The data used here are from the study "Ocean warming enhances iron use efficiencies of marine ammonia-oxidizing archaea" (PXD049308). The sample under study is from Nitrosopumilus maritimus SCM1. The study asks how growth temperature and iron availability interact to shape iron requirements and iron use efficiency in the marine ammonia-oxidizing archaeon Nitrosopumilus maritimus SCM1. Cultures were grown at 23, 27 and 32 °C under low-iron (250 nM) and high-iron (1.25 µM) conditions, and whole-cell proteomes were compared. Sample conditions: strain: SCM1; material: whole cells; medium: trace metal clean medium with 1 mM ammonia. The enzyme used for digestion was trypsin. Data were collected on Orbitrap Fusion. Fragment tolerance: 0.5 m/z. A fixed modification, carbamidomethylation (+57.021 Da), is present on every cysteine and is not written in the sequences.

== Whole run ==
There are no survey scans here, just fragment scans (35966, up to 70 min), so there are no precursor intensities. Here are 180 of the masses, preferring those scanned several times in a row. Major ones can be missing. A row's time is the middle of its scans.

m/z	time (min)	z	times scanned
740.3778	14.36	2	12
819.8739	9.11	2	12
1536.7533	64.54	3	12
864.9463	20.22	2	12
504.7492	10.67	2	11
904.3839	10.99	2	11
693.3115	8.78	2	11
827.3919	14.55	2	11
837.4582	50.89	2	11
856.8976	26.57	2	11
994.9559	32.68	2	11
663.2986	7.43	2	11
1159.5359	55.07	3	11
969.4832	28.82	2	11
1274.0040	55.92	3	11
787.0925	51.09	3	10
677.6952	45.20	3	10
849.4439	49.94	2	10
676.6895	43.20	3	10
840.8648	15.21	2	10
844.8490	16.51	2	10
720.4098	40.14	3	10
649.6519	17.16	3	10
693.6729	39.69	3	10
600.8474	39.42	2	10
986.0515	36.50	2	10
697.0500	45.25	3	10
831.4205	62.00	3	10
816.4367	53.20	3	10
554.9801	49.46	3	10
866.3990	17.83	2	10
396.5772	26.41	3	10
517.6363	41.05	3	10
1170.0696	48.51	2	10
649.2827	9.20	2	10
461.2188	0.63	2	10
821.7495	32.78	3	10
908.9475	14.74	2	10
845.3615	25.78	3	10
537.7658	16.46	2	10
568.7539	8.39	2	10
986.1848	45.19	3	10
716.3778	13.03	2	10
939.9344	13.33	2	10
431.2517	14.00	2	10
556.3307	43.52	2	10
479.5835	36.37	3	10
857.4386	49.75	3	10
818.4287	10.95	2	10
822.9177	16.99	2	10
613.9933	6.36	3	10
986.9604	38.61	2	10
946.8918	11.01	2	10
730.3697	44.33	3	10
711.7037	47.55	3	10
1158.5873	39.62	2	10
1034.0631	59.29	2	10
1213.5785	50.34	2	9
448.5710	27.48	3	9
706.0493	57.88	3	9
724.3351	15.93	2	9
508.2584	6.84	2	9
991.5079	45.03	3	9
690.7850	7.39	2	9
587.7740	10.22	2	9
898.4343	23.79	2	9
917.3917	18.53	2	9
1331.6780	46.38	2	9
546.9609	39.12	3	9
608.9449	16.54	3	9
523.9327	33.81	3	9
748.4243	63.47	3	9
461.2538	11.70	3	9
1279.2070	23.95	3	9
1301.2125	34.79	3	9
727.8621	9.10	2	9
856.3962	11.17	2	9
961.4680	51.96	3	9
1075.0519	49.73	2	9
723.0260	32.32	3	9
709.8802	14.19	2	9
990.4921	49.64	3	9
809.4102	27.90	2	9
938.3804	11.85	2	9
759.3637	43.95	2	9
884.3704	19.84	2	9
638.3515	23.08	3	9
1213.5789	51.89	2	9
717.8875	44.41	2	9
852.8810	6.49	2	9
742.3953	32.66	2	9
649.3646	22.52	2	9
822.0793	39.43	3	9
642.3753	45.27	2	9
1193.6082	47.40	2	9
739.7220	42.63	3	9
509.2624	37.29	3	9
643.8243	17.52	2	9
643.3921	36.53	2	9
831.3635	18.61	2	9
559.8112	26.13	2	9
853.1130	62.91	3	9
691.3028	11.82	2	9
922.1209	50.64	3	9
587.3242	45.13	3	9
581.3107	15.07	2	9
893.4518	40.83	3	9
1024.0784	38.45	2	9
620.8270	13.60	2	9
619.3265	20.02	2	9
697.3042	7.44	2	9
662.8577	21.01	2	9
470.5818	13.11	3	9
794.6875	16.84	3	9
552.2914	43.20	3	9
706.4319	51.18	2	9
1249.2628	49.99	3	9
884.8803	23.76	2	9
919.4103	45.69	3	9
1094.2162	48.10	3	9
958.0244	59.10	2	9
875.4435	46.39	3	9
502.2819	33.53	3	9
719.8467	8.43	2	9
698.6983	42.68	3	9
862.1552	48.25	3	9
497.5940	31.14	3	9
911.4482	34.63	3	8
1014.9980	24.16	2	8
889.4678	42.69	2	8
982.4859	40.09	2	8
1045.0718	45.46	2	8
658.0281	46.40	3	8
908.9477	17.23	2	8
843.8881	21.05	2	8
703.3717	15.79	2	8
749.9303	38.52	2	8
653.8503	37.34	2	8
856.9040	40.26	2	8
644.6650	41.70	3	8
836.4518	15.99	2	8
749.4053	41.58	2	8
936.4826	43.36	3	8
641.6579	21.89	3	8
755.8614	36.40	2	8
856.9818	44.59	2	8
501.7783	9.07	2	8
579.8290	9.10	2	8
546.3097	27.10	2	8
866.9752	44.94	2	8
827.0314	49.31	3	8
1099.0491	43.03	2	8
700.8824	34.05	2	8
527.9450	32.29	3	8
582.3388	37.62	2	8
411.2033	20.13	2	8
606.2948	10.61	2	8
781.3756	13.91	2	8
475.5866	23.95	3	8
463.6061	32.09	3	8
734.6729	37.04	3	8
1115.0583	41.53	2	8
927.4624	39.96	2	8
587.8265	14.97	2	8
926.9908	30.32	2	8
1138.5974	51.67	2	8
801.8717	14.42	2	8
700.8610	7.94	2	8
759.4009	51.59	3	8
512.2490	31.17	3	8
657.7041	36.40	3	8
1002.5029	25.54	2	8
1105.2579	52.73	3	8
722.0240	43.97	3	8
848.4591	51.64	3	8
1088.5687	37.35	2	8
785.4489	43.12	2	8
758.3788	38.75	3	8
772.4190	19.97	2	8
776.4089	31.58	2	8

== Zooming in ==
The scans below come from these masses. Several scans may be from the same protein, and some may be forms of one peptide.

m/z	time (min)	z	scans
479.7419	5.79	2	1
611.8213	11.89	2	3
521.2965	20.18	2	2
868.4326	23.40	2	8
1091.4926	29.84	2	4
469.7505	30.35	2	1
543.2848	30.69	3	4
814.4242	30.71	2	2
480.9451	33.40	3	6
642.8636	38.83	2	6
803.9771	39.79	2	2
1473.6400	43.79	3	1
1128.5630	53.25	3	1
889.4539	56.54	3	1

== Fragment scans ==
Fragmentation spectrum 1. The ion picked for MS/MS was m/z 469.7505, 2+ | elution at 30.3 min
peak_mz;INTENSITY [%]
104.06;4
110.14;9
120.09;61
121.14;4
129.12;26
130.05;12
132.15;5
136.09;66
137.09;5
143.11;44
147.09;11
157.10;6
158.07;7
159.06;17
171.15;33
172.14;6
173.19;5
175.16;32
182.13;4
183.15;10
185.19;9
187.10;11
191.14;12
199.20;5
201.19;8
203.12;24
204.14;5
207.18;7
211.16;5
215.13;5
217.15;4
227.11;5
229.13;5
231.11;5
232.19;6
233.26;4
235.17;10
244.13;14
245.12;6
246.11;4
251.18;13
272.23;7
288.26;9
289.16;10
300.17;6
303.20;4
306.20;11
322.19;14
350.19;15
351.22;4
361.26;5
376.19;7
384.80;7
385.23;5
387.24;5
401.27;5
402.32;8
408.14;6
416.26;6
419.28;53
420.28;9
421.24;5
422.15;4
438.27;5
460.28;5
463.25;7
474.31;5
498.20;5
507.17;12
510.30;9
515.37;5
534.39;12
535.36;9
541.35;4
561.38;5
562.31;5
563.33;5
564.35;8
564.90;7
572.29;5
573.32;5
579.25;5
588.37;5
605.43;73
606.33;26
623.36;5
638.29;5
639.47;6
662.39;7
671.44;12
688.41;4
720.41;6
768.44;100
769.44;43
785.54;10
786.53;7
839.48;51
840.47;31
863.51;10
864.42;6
Best candidate: VAYWLMR
Assignment confidence: very high
Competing matches: nothing close
Protein: Succinate dehydrogenase (Nmar_0259, A9A327)
Peaks accounted for: {"104.06": "immonium M", "136.09": "immonium Y", "143.11": "a2", "157.10": "y1-H2O", "159.06": "immonium W", "171.15": "b2", "175.16": "y1", "288.26": "y2-H2O", "289.16": "y2-NH3", "306.20": "y2 or a3", "401.27": "y3-H2O", "402.32": "y3-NH3", "419.28": "y3", "588.37": "y4-NH3", "605.43": "y4", "606.33": "y4 13C", "768.44": "y5", "769.44": "y5 13C", "839.48": "y6", "840.47": "y6 13C"}

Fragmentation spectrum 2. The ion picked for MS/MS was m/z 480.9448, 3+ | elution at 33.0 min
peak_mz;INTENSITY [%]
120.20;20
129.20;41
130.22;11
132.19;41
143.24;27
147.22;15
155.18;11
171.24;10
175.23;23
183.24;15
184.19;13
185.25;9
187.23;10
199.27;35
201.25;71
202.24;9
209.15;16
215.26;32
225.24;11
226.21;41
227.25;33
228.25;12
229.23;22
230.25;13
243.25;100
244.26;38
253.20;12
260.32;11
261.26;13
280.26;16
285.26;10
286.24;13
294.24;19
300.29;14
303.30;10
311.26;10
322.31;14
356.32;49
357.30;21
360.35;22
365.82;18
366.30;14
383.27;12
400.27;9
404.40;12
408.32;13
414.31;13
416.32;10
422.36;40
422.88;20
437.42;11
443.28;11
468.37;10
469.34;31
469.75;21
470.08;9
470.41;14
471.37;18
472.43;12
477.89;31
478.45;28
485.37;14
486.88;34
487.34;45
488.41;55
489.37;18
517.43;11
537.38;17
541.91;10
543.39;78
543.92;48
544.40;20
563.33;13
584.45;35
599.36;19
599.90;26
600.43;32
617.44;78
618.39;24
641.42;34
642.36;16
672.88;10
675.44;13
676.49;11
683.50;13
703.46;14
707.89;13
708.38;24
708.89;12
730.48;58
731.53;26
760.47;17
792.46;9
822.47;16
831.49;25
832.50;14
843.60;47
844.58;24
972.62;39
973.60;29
Best candidate: NQILELLEQGKR
Assignment confidence: very high
Competing matches: nothing close
Protein: Exosome complex component Rrp42 (rrp42, A9A5D0)
Peaks accounted for: {"175.23": "y1", "215.26": "a2", "243.25": "b2", "285.26": "y2-H2O", "286.24": "y2-NH3", "303.30": "y2", "356.32": "b3 or b6++", "360.35": "y3", "365.82": "y6++", "422.36": "y7++", "469.34": "b4", "471.37": "y4-NH3", "486.88": "y8++", "488.41": "y4", "489.37": "y4 13C", "543.39": "y9++", "599.90": "y10++", "617.44": "y5", "618.39": "y5 13C", "730.48": "y6", "731.53": "y6 13C", "843.60": "y7", "844.58": "y7 13C", "972.62": "y8", "973.60": "y8 13C"}

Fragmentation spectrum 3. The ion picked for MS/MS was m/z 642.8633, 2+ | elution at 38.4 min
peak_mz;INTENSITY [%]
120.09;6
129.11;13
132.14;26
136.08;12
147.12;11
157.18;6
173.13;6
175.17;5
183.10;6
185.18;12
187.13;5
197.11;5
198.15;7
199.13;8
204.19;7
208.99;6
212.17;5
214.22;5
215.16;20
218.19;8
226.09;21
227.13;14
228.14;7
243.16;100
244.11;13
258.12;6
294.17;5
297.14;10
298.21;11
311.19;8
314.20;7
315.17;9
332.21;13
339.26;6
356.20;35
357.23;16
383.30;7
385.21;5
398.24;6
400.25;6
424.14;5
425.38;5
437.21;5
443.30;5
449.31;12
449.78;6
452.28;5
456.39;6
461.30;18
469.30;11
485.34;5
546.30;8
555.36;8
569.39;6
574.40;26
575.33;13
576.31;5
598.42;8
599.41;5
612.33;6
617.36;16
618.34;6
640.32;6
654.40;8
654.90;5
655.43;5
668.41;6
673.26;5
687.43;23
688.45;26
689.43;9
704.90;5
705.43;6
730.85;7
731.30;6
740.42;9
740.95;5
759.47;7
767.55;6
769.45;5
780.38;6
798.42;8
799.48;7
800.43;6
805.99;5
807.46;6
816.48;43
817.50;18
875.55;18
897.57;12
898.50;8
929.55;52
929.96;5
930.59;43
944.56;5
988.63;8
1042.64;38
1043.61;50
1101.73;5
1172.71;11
Relative to scan 2, the neutral mass is about 156.10 Da lighter. Recurring here: that scan's b2 and b4. Shifted by that mass: scan 2's y2 to 147.12 (y1 here), y3 to 204.19 (y2 here), y4 to 332.21 (y3 here), y5 to 461.30 (y4 here), y6 to 574.40 (y5 here).
Best candidate: NQILELLEQGK
Assignment confidence: very high
Competing matches: nothing close
Protein: Exosome complex component Rrp42 (rrp42, A9A5D0)
Peaks accounted for: {"129.11": "y1-H2O", "147.12": "y1", "187.13": "y2-NH3", "204.19": "y2", "215.16": "a2", "226.09": "b2-NH3", "243.16": "b2", "314.20": "y3-H2O", "315.17": "y3-NH3", "332.21": "y3", "339.26": "b3-NH3", "356.20": "b3", "443.30": "y4-H2O", "452.28": "b4-NH3", "461.30": "y4", "469.30": "b4", "574.40": "y5", "575.33": "y5 13C", "598.42": "b5", "687.43": "y6", "798.42": "y7-H2O", "807.46": "b7-NH3", "816.48": "y7", "817.50": "y7 13C", "929.55": "y8", "1042.64": "y9"}

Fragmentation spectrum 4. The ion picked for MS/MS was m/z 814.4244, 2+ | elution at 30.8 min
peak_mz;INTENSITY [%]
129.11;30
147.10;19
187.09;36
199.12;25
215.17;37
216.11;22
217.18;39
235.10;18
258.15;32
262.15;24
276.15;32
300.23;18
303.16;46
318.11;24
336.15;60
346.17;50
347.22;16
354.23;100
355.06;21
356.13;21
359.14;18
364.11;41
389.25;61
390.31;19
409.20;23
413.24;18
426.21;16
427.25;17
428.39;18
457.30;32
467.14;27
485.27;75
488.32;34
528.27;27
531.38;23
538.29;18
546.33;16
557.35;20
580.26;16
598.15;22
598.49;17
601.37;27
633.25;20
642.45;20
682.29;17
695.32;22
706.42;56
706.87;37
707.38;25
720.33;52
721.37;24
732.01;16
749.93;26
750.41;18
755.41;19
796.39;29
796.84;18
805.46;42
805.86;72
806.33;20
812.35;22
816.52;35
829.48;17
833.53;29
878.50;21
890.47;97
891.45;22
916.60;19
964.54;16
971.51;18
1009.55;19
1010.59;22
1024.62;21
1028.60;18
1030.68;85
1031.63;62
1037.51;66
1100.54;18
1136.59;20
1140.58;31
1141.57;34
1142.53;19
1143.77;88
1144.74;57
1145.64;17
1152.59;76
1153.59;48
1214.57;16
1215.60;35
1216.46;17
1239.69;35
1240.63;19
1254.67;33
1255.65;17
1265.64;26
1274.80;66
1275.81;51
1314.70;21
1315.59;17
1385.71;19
Best candidate: ESHMIDVSQLVIEK
Assignment confidence: very high
Competing matches: nothing close
Protein: Exosome complex component Rrp42 (rrp42, A9A5D0)
Peaks accounted for: {"129.11": "y1-H2O", "147.10": "y1", "199.12": "b2-H2O", "217.18": "b2", "276.15": "y2", "336.15": "b3-H2O", "354.23": "b3", "355.06": "b3 13C", "389.25": "y3", "390.31": "y3 13C", "457.30": "a4", "485.27": "b4", "488.32": "y4", "580.26": "b5-H2O", "598.49": "b5", "601.37": "y5", "695.32": "b6-H2O", "706.42": "y12++", "805.86": "precursor-H2O++", "812.35": "b7", "816.52": "y7", "1009.55": "b9-H2O", "1010.59": "b9-NH3", "1030.68": "y9", "1031.63": "y9 13C", "1140.58": "b10", "1143.77": "y10", "1144.74": "y10 13C", "1239.69": "b11", "1240.63": "b11 13C", "1274.80": "y11", "1275.81": "y11 13C"}

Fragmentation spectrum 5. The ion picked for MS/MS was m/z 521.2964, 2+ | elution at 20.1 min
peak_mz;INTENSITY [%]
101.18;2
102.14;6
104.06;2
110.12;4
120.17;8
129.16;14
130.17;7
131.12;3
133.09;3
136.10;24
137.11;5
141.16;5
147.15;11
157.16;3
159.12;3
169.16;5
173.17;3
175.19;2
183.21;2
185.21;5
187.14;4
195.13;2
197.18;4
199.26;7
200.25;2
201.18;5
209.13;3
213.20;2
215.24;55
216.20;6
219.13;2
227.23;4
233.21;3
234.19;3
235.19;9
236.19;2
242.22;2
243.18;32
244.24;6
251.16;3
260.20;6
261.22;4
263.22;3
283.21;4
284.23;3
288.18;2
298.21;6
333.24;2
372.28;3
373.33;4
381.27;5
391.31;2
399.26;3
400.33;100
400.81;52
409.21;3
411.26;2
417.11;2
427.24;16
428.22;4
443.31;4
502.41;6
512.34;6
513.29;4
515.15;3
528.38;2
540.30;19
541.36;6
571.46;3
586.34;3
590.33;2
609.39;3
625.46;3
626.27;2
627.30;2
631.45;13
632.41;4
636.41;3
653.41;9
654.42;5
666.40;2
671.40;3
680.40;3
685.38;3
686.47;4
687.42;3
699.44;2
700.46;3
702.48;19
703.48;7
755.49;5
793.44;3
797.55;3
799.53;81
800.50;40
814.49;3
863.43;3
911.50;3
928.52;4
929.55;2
Best candidate: LEPAEEIIK
Assignment confidence: very high
Competing matches: nothing close
Protein: Oligopeptide/dipeptide ABC transporter, ATPase subunit (Nmar_0652, A9A3B9)
Peaks accounted for: {"129.16": "y1-H2O", "147.15": "y1", "215.24": "a2", "242.22": "y2-H2O", "243.18": "b2", "260.20": "y2", "373.33": "y3", "400.33": "y7++", "411.26": "b4", "502.41": "y4", "540.30": "b5", "541.36": "b5 13C", "631.45": "y5", "632.41": "y5 13C", "685.38": "y6-NH3", "702.48": "y6", "703.48": "y6 13C", "799.53": "y7", "800.50": "y7 13C", "911.50": "y8-NH3", "928.52": "y8", "929.55": "y8 13C"}

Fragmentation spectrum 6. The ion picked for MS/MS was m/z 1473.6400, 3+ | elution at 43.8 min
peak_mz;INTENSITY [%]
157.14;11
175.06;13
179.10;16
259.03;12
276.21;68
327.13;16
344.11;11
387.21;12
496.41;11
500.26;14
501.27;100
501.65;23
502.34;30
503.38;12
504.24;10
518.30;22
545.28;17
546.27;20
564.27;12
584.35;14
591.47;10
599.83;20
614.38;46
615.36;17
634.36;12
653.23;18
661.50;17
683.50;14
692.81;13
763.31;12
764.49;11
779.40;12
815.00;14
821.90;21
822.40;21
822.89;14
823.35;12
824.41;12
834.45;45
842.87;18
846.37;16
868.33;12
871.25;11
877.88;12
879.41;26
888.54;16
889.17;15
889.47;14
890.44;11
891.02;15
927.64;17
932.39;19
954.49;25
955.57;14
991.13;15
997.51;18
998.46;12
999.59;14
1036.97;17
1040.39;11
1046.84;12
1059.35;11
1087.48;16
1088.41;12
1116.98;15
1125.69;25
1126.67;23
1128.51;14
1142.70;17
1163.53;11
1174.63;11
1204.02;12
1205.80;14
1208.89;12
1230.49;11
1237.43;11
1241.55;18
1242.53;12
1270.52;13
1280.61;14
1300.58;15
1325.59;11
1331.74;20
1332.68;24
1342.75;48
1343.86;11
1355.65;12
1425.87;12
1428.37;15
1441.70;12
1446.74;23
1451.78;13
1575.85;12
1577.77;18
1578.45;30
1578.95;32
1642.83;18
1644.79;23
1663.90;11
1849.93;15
Best candidate: unassigned

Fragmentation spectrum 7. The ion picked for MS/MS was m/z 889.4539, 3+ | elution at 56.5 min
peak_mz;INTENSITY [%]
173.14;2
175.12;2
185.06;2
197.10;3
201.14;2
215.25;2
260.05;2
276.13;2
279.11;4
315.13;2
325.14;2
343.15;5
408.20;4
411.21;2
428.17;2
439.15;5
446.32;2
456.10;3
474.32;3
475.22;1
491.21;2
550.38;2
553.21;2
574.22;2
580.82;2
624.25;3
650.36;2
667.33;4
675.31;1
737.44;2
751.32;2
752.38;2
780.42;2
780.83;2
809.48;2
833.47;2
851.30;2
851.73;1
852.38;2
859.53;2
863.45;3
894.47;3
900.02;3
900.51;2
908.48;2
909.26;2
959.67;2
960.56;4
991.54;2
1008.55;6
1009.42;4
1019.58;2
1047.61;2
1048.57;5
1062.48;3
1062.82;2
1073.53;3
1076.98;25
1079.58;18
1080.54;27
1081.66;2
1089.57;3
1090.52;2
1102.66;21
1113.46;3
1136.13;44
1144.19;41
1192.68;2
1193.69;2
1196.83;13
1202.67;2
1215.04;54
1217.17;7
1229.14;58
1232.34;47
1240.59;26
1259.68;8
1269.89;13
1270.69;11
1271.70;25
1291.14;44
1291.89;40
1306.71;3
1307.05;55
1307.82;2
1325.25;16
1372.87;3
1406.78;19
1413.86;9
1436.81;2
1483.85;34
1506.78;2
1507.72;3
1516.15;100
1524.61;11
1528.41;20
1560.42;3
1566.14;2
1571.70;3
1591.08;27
Best candidate: TASTIYDVPVIAENIANNLNNYTR
Assignment confidence: high
Competing matches: nothing close
Protein: prephenate dehydratase (Nmar_1567, A9A5Y5)
Peaks accounted for: {"343.15": "b4-H2O", "439.15": "y3", "474.32": "b5", "553.21": "y4", "667.33": "y5", "780.42": "y6", "833.47": "b8-H2O", "894.47": "y7", "1008.55": "y8", "1009.42": "y8 13C", "1048.57": "b20-H2O++", "1062.48": "y9-NH3", "1079.58": "y9", "1306.71": "y11", "1506.78": "y13"}

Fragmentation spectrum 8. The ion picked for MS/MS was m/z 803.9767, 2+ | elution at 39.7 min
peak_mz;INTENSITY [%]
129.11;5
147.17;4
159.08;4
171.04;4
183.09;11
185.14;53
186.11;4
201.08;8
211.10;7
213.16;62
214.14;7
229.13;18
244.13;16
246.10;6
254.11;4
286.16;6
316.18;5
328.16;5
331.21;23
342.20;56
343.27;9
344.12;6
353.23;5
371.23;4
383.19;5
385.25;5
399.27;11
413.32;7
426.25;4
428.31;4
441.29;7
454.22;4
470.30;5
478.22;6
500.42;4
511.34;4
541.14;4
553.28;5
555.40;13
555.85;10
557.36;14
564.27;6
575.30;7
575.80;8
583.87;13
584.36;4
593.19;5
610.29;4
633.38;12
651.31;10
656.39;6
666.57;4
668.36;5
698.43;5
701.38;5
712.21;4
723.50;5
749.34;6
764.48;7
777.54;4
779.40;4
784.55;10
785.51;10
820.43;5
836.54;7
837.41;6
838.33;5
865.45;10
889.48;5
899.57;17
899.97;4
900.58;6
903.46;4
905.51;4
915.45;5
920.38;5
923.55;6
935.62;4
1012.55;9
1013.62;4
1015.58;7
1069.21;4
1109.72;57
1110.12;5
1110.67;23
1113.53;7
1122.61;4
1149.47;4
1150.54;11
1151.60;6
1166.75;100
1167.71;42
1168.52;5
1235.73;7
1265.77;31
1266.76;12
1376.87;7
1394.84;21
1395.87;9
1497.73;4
Best candidate: IVEVGPIDQVLLSPK
Assignment confidence: very high
Competing matches: nothing close
Protein: Oligopeptide/dipeptide ABC transporter, ATPase subunit (Nmar_0652, A9A3B9)
Peaks accounted for: {"129.11": "y1-H2O", "147.17": "y1", "185.14": "a2", "213.16": "b2", "244.13": "y2", "331.21": "y3", "342.20": "b3", "413.32": "a4", "426.25": "y4-H2O", "441.29": "b4", "470.30": "a5", "555.40": "y10++", "557.36": "y5", "583.87": "y11++", "633.38": "y12++", "656.39": "y6", "784.55": "y7", "899.57": "y8", "923.55": "a9", "1012.55": "y9", "1013.62": "y9 13C", "1109.72": "y10", "1166.75": "y11", "1167.71": "y11 13C", "1265.77": "y12", "1266.76": "y12 13C", "1376.87": "y13-H2O", "1394.84": "y13", "1395.87": "y13 13C"}

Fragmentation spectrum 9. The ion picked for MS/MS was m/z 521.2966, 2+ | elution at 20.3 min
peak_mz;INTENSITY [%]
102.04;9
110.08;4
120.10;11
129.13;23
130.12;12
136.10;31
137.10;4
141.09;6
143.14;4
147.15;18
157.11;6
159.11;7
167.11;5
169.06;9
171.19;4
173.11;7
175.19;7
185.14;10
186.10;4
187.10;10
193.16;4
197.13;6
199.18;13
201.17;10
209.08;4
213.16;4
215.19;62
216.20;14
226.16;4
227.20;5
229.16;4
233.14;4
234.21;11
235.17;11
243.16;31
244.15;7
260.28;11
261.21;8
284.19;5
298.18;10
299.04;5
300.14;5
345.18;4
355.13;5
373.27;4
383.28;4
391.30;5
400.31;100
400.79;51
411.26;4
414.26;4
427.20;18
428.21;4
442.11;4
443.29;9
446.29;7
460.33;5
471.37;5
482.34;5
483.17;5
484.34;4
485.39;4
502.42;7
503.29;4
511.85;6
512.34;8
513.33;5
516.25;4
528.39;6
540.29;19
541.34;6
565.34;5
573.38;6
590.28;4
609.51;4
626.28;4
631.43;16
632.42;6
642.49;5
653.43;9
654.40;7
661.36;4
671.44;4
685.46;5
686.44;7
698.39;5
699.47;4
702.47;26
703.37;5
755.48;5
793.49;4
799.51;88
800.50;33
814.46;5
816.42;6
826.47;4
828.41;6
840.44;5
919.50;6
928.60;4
Same precursor as scan 5 and at about the same time. Recurring here: that scan's y2, y3, y4, y5, y6, y7, y7++ and y8.
Best candidate: LEPAEEIIK
Assignment confidence: very high
Competing matches: nothing close
Protein: Oligopeptide/dipeptide ABC transporter, ATPase subunit (Nmar_0652, A9A3B9)
Peaks accounted for: {"129.13": "y1-H2O", "147.15": "y1", "215.19": "a2", "243.16": "b2", "260.28": "y2", "373.27": "y3", "400.31": "y7++", "411.26": "b4", "502.42": "y4", "540.29": "b5", "541.34": "b5 13C", "631.43": "y5", "632.42": "y5 13C", "685.46": "y6-NH3", "702.47": "y6", "703.37": "y6 13C", "799.51": "y7", "800.50": "y7 13C", "928.60": "y8"}

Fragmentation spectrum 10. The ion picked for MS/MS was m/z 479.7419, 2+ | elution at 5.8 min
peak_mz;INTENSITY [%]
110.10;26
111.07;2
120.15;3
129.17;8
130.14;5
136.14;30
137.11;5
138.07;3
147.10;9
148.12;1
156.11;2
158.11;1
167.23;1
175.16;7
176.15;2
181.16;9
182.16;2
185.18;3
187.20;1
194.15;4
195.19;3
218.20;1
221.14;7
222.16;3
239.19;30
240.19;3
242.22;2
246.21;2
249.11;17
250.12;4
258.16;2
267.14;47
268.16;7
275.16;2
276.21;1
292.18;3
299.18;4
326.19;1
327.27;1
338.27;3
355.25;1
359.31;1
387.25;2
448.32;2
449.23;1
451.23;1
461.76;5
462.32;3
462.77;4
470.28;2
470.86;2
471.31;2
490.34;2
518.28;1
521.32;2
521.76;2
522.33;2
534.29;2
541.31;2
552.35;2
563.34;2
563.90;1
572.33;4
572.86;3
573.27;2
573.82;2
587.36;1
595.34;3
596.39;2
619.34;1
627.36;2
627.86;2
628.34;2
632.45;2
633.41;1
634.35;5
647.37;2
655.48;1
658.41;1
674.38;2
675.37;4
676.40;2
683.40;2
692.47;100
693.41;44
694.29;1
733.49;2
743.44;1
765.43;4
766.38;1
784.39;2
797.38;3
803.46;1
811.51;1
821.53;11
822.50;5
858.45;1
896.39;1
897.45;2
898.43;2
Best candidate: HEPGSLYR
Assignment confidence: very high
Competing matches: nothing close
Protein: prephenate dehydratase (Nmar_1567, A9A5Y5)
Peaks accounted for: {"136.14": "immonium Y", "175.16": "y1", "239.19": "a2", "249.11": "b2-H2O", "267.14": "b2", "338.27": "y2", "595.34": "y5", "596.39": "y5 13C", "674.38": "y6-H2O", "675.37": "y6-NH3", "676.40": "y6-NH3 13C", "692.47": "y6", "693.41": "y6 13C", "784.39": "b7", "821.53": "y7", "822.50": "y7 13C"}

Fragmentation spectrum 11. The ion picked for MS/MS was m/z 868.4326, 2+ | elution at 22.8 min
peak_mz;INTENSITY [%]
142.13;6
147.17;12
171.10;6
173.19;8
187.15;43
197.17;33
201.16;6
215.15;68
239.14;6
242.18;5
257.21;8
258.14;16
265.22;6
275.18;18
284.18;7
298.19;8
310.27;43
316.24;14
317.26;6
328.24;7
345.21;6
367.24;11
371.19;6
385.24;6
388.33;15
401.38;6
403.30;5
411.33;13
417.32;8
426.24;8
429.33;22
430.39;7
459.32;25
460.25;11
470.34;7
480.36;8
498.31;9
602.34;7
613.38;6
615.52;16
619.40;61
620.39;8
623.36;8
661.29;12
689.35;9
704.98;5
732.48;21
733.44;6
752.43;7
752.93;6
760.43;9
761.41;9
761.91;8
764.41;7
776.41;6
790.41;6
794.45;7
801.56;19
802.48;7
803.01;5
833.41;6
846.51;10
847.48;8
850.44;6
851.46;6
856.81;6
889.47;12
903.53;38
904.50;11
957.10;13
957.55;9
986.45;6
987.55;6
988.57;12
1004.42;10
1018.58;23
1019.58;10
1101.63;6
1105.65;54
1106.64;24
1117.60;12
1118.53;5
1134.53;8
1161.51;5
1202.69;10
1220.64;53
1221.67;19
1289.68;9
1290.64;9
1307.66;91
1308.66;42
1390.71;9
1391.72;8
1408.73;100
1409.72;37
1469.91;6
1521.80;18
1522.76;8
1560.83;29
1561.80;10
Best candidate: ITITSDSDGNICALQK
Assignment confidence: very high
Competing matches: nothing close
Protein: Exosome complex component Rrp42 (rrp42, A9A5D0)
Peaks accounted for: {"147.17": "y1", "187.15": "a2", "197.17": "b2-H2O", "215.15": "b2", "257.21": "y2-H2O", "258.14": "y2-NH3", "275.18": "y2", "310.27": "b3-H2O", "328.24": "b3", "388.33": "y3", "401.38": "a4", "411.33": "b4-H2O", "429.33": "b4", "430.39": "b4 13C", "459.32": "y4", "498.31": "b5-H2O", "602.34": "y5-NH3", "613.38": "b6-H2O", "619.40": "y5", "620.39": "y5 13C", "704.98": "y13++", "732.48": "y6", "733.44": "y6 13C", "752.43": "y14-H2O++", "833.41": "b8", "846.51": "y7", "903.53": "y8", "904.50": "y8 13C", "986.45": "b10-H2O", "1004.42": "b10", "1018.58": "y9", "1019.58": "y9 13C", "1105.65": "y10", "1106.64": "y10 13C", "1117.60": "b11", "1118.53": "b11 13C", "1202.69": "y11-H2O", "1220.64": "y11", "1221.67": "y11 13C", "1289.68": "y12-H2O", "1290.64": "y12-NH3", "1307.66": "y12", "1308.66": "y12 13C", "1390.71": "y13-H2O", "1408.73": "y13", "1409.72": "y13 13C", "1521.80": "y14", "1522.76": "y14 13C"}

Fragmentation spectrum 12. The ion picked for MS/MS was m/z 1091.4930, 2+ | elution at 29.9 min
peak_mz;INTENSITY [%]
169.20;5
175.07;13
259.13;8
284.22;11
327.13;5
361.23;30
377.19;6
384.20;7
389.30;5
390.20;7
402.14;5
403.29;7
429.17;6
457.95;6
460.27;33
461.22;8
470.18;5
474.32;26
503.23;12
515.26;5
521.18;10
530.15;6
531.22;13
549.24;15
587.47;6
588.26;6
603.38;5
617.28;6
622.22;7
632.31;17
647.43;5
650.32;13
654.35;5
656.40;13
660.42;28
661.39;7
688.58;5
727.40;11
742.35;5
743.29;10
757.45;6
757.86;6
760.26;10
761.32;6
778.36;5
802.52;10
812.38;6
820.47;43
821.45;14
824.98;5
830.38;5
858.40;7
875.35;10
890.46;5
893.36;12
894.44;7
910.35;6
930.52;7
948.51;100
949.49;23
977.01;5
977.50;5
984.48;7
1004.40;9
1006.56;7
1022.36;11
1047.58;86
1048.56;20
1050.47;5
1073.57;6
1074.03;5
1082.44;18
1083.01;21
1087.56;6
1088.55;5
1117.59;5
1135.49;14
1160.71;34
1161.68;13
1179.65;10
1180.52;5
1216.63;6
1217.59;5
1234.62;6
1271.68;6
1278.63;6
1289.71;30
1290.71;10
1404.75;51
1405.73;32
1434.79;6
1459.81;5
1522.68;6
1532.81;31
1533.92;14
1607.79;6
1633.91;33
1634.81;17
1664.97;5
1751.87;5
Best candidate: GGDDGFTQDEIVQCGEISVR
Assignment confidence: very high
Competing matches: nothing close
Protein: Exosome complex component Rrp42 (rrp42, A9A5D0)
Peaks accounted for: {"175.07": "y1", "327.13": "b4-H2O", "361.23": "y3", "384.20": "b5-H2O", "402.14": "b5", "474.32": "y4", "521.18": "a6", "531.22": "b6-H2O", "549.24": "b6", "603.38": "y5", "622.22": "a7", "632.31": "b7-H2O", "650.32": "b7", "660.42": "y6", "661.39": "y6 13C", "760.26": "b8-H2O", "778.36": "b8", "802.52": "y7-H2O", "820.47": "y7", "821.45": "y7 13C", "875.35": "b9-H2O", "893.36": "b9", "894.44": "b9 13C", "930.52": "y8-H2O", "948.51": "y8", "949.49": "y8 13C", "977.01": "y17++", "1004.40": "b10-H2O", "1022.36": "b10", "1047.58": "y9", "1048.56": "y9 13C", "1082.44": "precursor-H2O++", "1117.59": "b11-H2O", "1135.49": "b11", "1160.71": "y10", "1161.68": "y10 13C", "1216.63": "b12-H2O", "1234.62": "b12", "1271.68": "y11-H2O", "1289.71": "y11", "1290.71": "y11 13C", "1404.75": "y12", "1405.73": "y12 13C", "1522.68": "b14", "1532.81": "y13", "1533.92": "y13 13C", "1633.91": "y14", "1634.81": "y14 13C"}

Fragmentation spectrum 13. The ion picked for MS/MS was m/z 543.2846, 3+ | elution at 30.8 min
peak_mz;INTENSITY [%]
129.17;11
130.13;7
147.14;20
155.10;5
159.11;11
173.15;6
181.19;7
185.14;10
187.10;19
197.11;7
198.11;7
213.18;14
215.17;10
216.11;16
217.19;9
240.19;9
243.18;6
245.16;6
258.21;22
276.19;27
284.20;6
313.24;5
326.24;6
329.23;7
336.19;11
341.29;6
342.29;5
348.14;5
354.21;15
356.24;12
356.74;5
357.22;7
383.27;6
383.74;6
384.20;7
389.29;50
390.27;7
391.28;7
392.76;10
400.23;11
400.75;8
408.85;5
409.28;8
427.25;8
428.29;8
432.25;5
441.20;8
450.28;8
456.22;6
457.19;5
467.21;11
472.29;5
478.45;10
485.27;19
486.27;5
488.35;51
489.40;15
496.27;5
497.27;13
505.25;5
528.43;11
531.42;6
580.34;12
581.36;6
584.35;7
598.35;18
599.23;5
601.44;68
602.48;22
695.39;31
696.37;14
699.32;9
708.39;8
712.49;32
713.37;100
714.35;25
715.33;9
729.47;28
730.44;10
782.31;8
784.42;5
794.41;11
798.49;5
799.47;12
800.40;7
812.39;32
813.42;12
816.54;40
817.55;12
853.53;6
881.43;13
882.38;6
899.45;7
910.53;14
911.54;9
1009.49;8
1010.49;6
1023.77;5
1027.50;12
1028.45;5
Same neutral mass as scan 4, at another charge and at about the same time. The peaks in common include that scan's b5, b7, y1, y2, y3, y4, y5 and y7.
Best candidate: ESHMIDVSQLVIEK
Assignment confidence: very high
Competing matches: nothing close
Protein: Exosome complex component Rrp42 (rrp42, A9A5D0)
Peaks accounted for: {"129.17": "y1-H2O", "147.14": "y1", "243.18": "b4++", "258.21": "y2-H2O", "276.19": "y2", "326.24": "a3", "336.19": "b3-H2O", "354.21": "b3", "389.29": "y3", "390.27": "y3 13C", "408.85": "y7++", "441.20": "b8-H2O++", "450.28": "b8++", "467.21": "b4-H2O", "485.27": "b4", "486.27": "b4 13C", "488.35": "y4", "489.40": "y4 13C", "580.34": "b5-H2O", "581.36": "b5-H2O 13C", "598.35": "b5", "599.23": "b5 13C", "601.44": "y5", "602.48": "y5 13C", "695.39": "b6-H2O", "696.37": "b6-H2O 13C", "712.49": "y6-NH3", "713.37": "b6", "714.35": "b6 13C", "729.47": "y6", "730.44": "y6 13C", "794.41": "b7-H2O", "798.49": "y7-H2O", "799.47": "y7-NH3", "800.40": "y7-NH3 13C", "812.39": "b7", "813.42": "b7 13C", "816.54": "y7", "817.55": "y7 13C", "881.43": "b8-H2O", "882.38": "b8-H2O 13C", "899.45": "b8", "1009.49": "b9-H2O", "1027.50": "b9", "1028.45": "b9 13C"}

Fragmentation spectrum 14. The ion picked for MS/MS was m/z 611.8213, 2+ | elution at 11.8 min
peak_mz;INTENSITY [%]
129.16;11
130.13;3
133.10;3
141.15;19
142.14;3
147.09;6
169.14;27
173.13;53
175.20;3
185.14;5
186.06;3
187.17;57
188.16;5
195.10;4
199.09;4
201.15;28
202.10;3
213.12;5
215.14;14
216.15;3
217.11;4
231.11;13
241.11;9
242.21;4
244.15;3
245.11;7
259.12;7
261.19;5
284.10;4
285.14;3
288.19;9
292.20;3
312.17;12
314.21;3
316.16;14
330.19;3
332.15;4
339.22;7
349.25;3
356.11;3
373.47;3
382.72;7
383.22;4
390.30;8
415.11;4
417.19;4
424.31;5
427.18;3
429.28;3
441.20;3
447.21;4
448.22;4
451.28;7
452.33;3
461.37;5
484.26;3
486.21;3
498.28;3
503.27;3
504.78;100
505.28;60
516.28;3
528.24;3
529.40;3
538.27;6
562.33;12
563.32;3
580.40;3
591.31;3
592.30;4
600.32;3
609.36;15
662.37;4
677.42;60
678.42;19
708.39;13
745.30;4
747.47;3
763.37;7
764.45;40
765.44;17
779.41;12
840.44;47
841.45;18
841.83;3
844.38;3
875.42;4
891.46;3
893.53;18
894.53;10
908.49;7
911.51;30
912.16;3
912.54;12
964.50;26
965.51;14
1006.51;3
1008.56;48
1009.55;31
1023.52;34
Best candidate: TIPAYDTAGSVK
Assignment confidence: very high
Competing matches: nothing close
Protein: prephenate dehydratase (Nmar_1567, A9A5Y5)
Peaks accounted for: {"129.16": "y1-H2O", "147.09": "y1", "187.17": "a2", "215.14": "b2", "312.17": "b3", "316.16": "y3-NH3", "383.22": "b4", "390.30": "y4", "461.37": "y5", "504.78": "y10++", "528.24": "b5-H2O", "562.33": "y6", "563.32": "y6 13C", "677.42": "y7", "678.42": "y7 13C", "840.44": "y8", "841.45": "y8 13C", "893.53": "y9-H2O", "894.53": "y9-H2O 13C", "911.51": "y9", "1008.56": "y10", "1009.55": "y10 13C"}

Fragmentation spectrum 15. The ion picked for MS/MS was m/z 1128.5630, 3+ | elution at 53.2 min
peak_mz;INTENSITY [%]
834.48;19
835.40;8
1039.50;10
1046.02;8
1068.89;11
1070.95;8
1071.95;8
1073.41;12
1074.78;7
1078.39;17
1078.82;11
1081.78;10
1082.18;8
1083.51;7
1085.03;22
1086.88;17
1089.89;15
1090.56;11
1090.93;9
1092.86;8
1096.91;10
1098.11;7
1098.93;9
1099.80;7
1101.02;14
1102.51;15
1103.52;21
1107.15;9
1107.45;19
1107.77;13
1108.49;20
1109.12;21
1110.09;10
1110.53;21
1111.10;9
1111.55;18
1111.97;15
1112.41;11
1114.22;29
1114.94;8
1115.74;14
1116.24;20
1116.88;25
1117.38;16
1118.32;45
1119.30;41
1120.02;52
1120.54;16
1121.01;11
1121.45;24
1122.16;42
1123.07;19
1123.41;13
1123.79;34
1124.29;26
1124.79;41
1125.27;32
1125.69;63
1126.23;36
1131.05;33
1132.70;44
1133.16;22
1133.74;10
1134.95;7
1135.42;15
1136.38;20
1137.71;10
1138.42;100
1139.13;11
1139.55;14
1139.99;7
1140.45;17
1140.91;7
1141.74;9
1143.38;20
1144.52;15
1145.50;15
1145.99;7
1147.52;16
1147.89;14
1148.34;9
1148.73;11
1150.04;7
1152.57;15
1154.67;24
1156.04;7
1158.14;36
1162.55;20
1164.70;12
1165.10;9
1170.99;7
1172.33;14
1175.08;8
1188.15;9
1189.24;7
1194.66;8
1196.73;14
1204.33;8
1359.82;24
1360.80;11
Best candidate: WNWVDDAPALVEGEEVDVPITTIPVSVTM[Oxidation]GK
Assignment confidence: low
Competing matches: nothing close
Protein: Exosome complex component Rrp42 (rrp42, A9A5D0), if the peptide is right
Peaks accounted for: {"834.48": "y8", "835.40": "y8 13C", "1118.32": "b20++", "1165.10": "y22++", "1359.82": "y13", "1360.80": "y13 13C"}

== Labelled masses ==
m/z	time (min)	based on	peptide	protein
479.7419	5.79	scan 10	HEPGSLYR	prephenate dehydratase (A9A5Y5)
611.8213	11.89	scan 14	TIPAYDTAGSVK	prephenate dehydratase (A9A5Y5)
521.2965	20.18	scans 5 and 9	LEPAEEIIK	Oligopeptide/dipeptide ABC transporter, ATPase subunit (A9A3B9)
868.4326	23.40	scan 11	ITITSDSDGNICALQK	rrp42
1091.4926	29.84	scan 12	GGDDGFTQDEIVQCGEISVR	rrp42
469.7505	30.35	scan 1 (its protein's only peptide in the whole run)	VAYWLMR	Succinate dehydrogenase (A9A327) (rests on one peptide)
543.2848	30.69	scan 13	ESHMIDVSQLVIEK	rrp42
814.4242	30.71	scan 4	ESHMIDVSQLVIEK	rrp42
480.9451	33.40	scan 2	NQILELLEQGKR	rrp42
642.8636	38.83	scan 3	NQILELLEQGK	rrp42
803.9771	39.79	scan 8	IVEVGPIDQVLLSPK	Oligopeptide/dipeptide ABC transporter, ATPase subunit (A9A3B9)
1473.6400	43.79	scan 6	unlabelled	-
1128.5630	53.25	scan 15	WNWVDDAPALVEGEEVDVPITTIPVSVTM[Oxidation]GK (uncertain)	rrp42, if the peptide is right
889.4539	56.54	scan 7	TASTIYDVPVIAENIANNLNNYTR	prephenate dehydratase (A9A5Y5)

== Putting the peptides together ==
- Scans 2, 3, 4, 11, 12 and 13: 5 peptides of Exosome complex component Rrp42 (rrp42, A9A5D0). These scans cover residues 13-24, 116-129 and 220-255 of its 272 residues. Scan 15 may belong here too.
- Scans 5, 8 and 9: 2 peptides of Oligopeptide/dipeptide ABC transporter, ATPase subunit (Nmar_0652, A9A3B9). These scans cover residues 142-150 and 234-248 of its 322 residues.
- Scans 7, 10 and 14: 3 peptides of prephenate dehydratase (Nmar_1567, A9A5Y5). These scans cover residues 120-131, 148-171 and 196-203 of its 271 residues.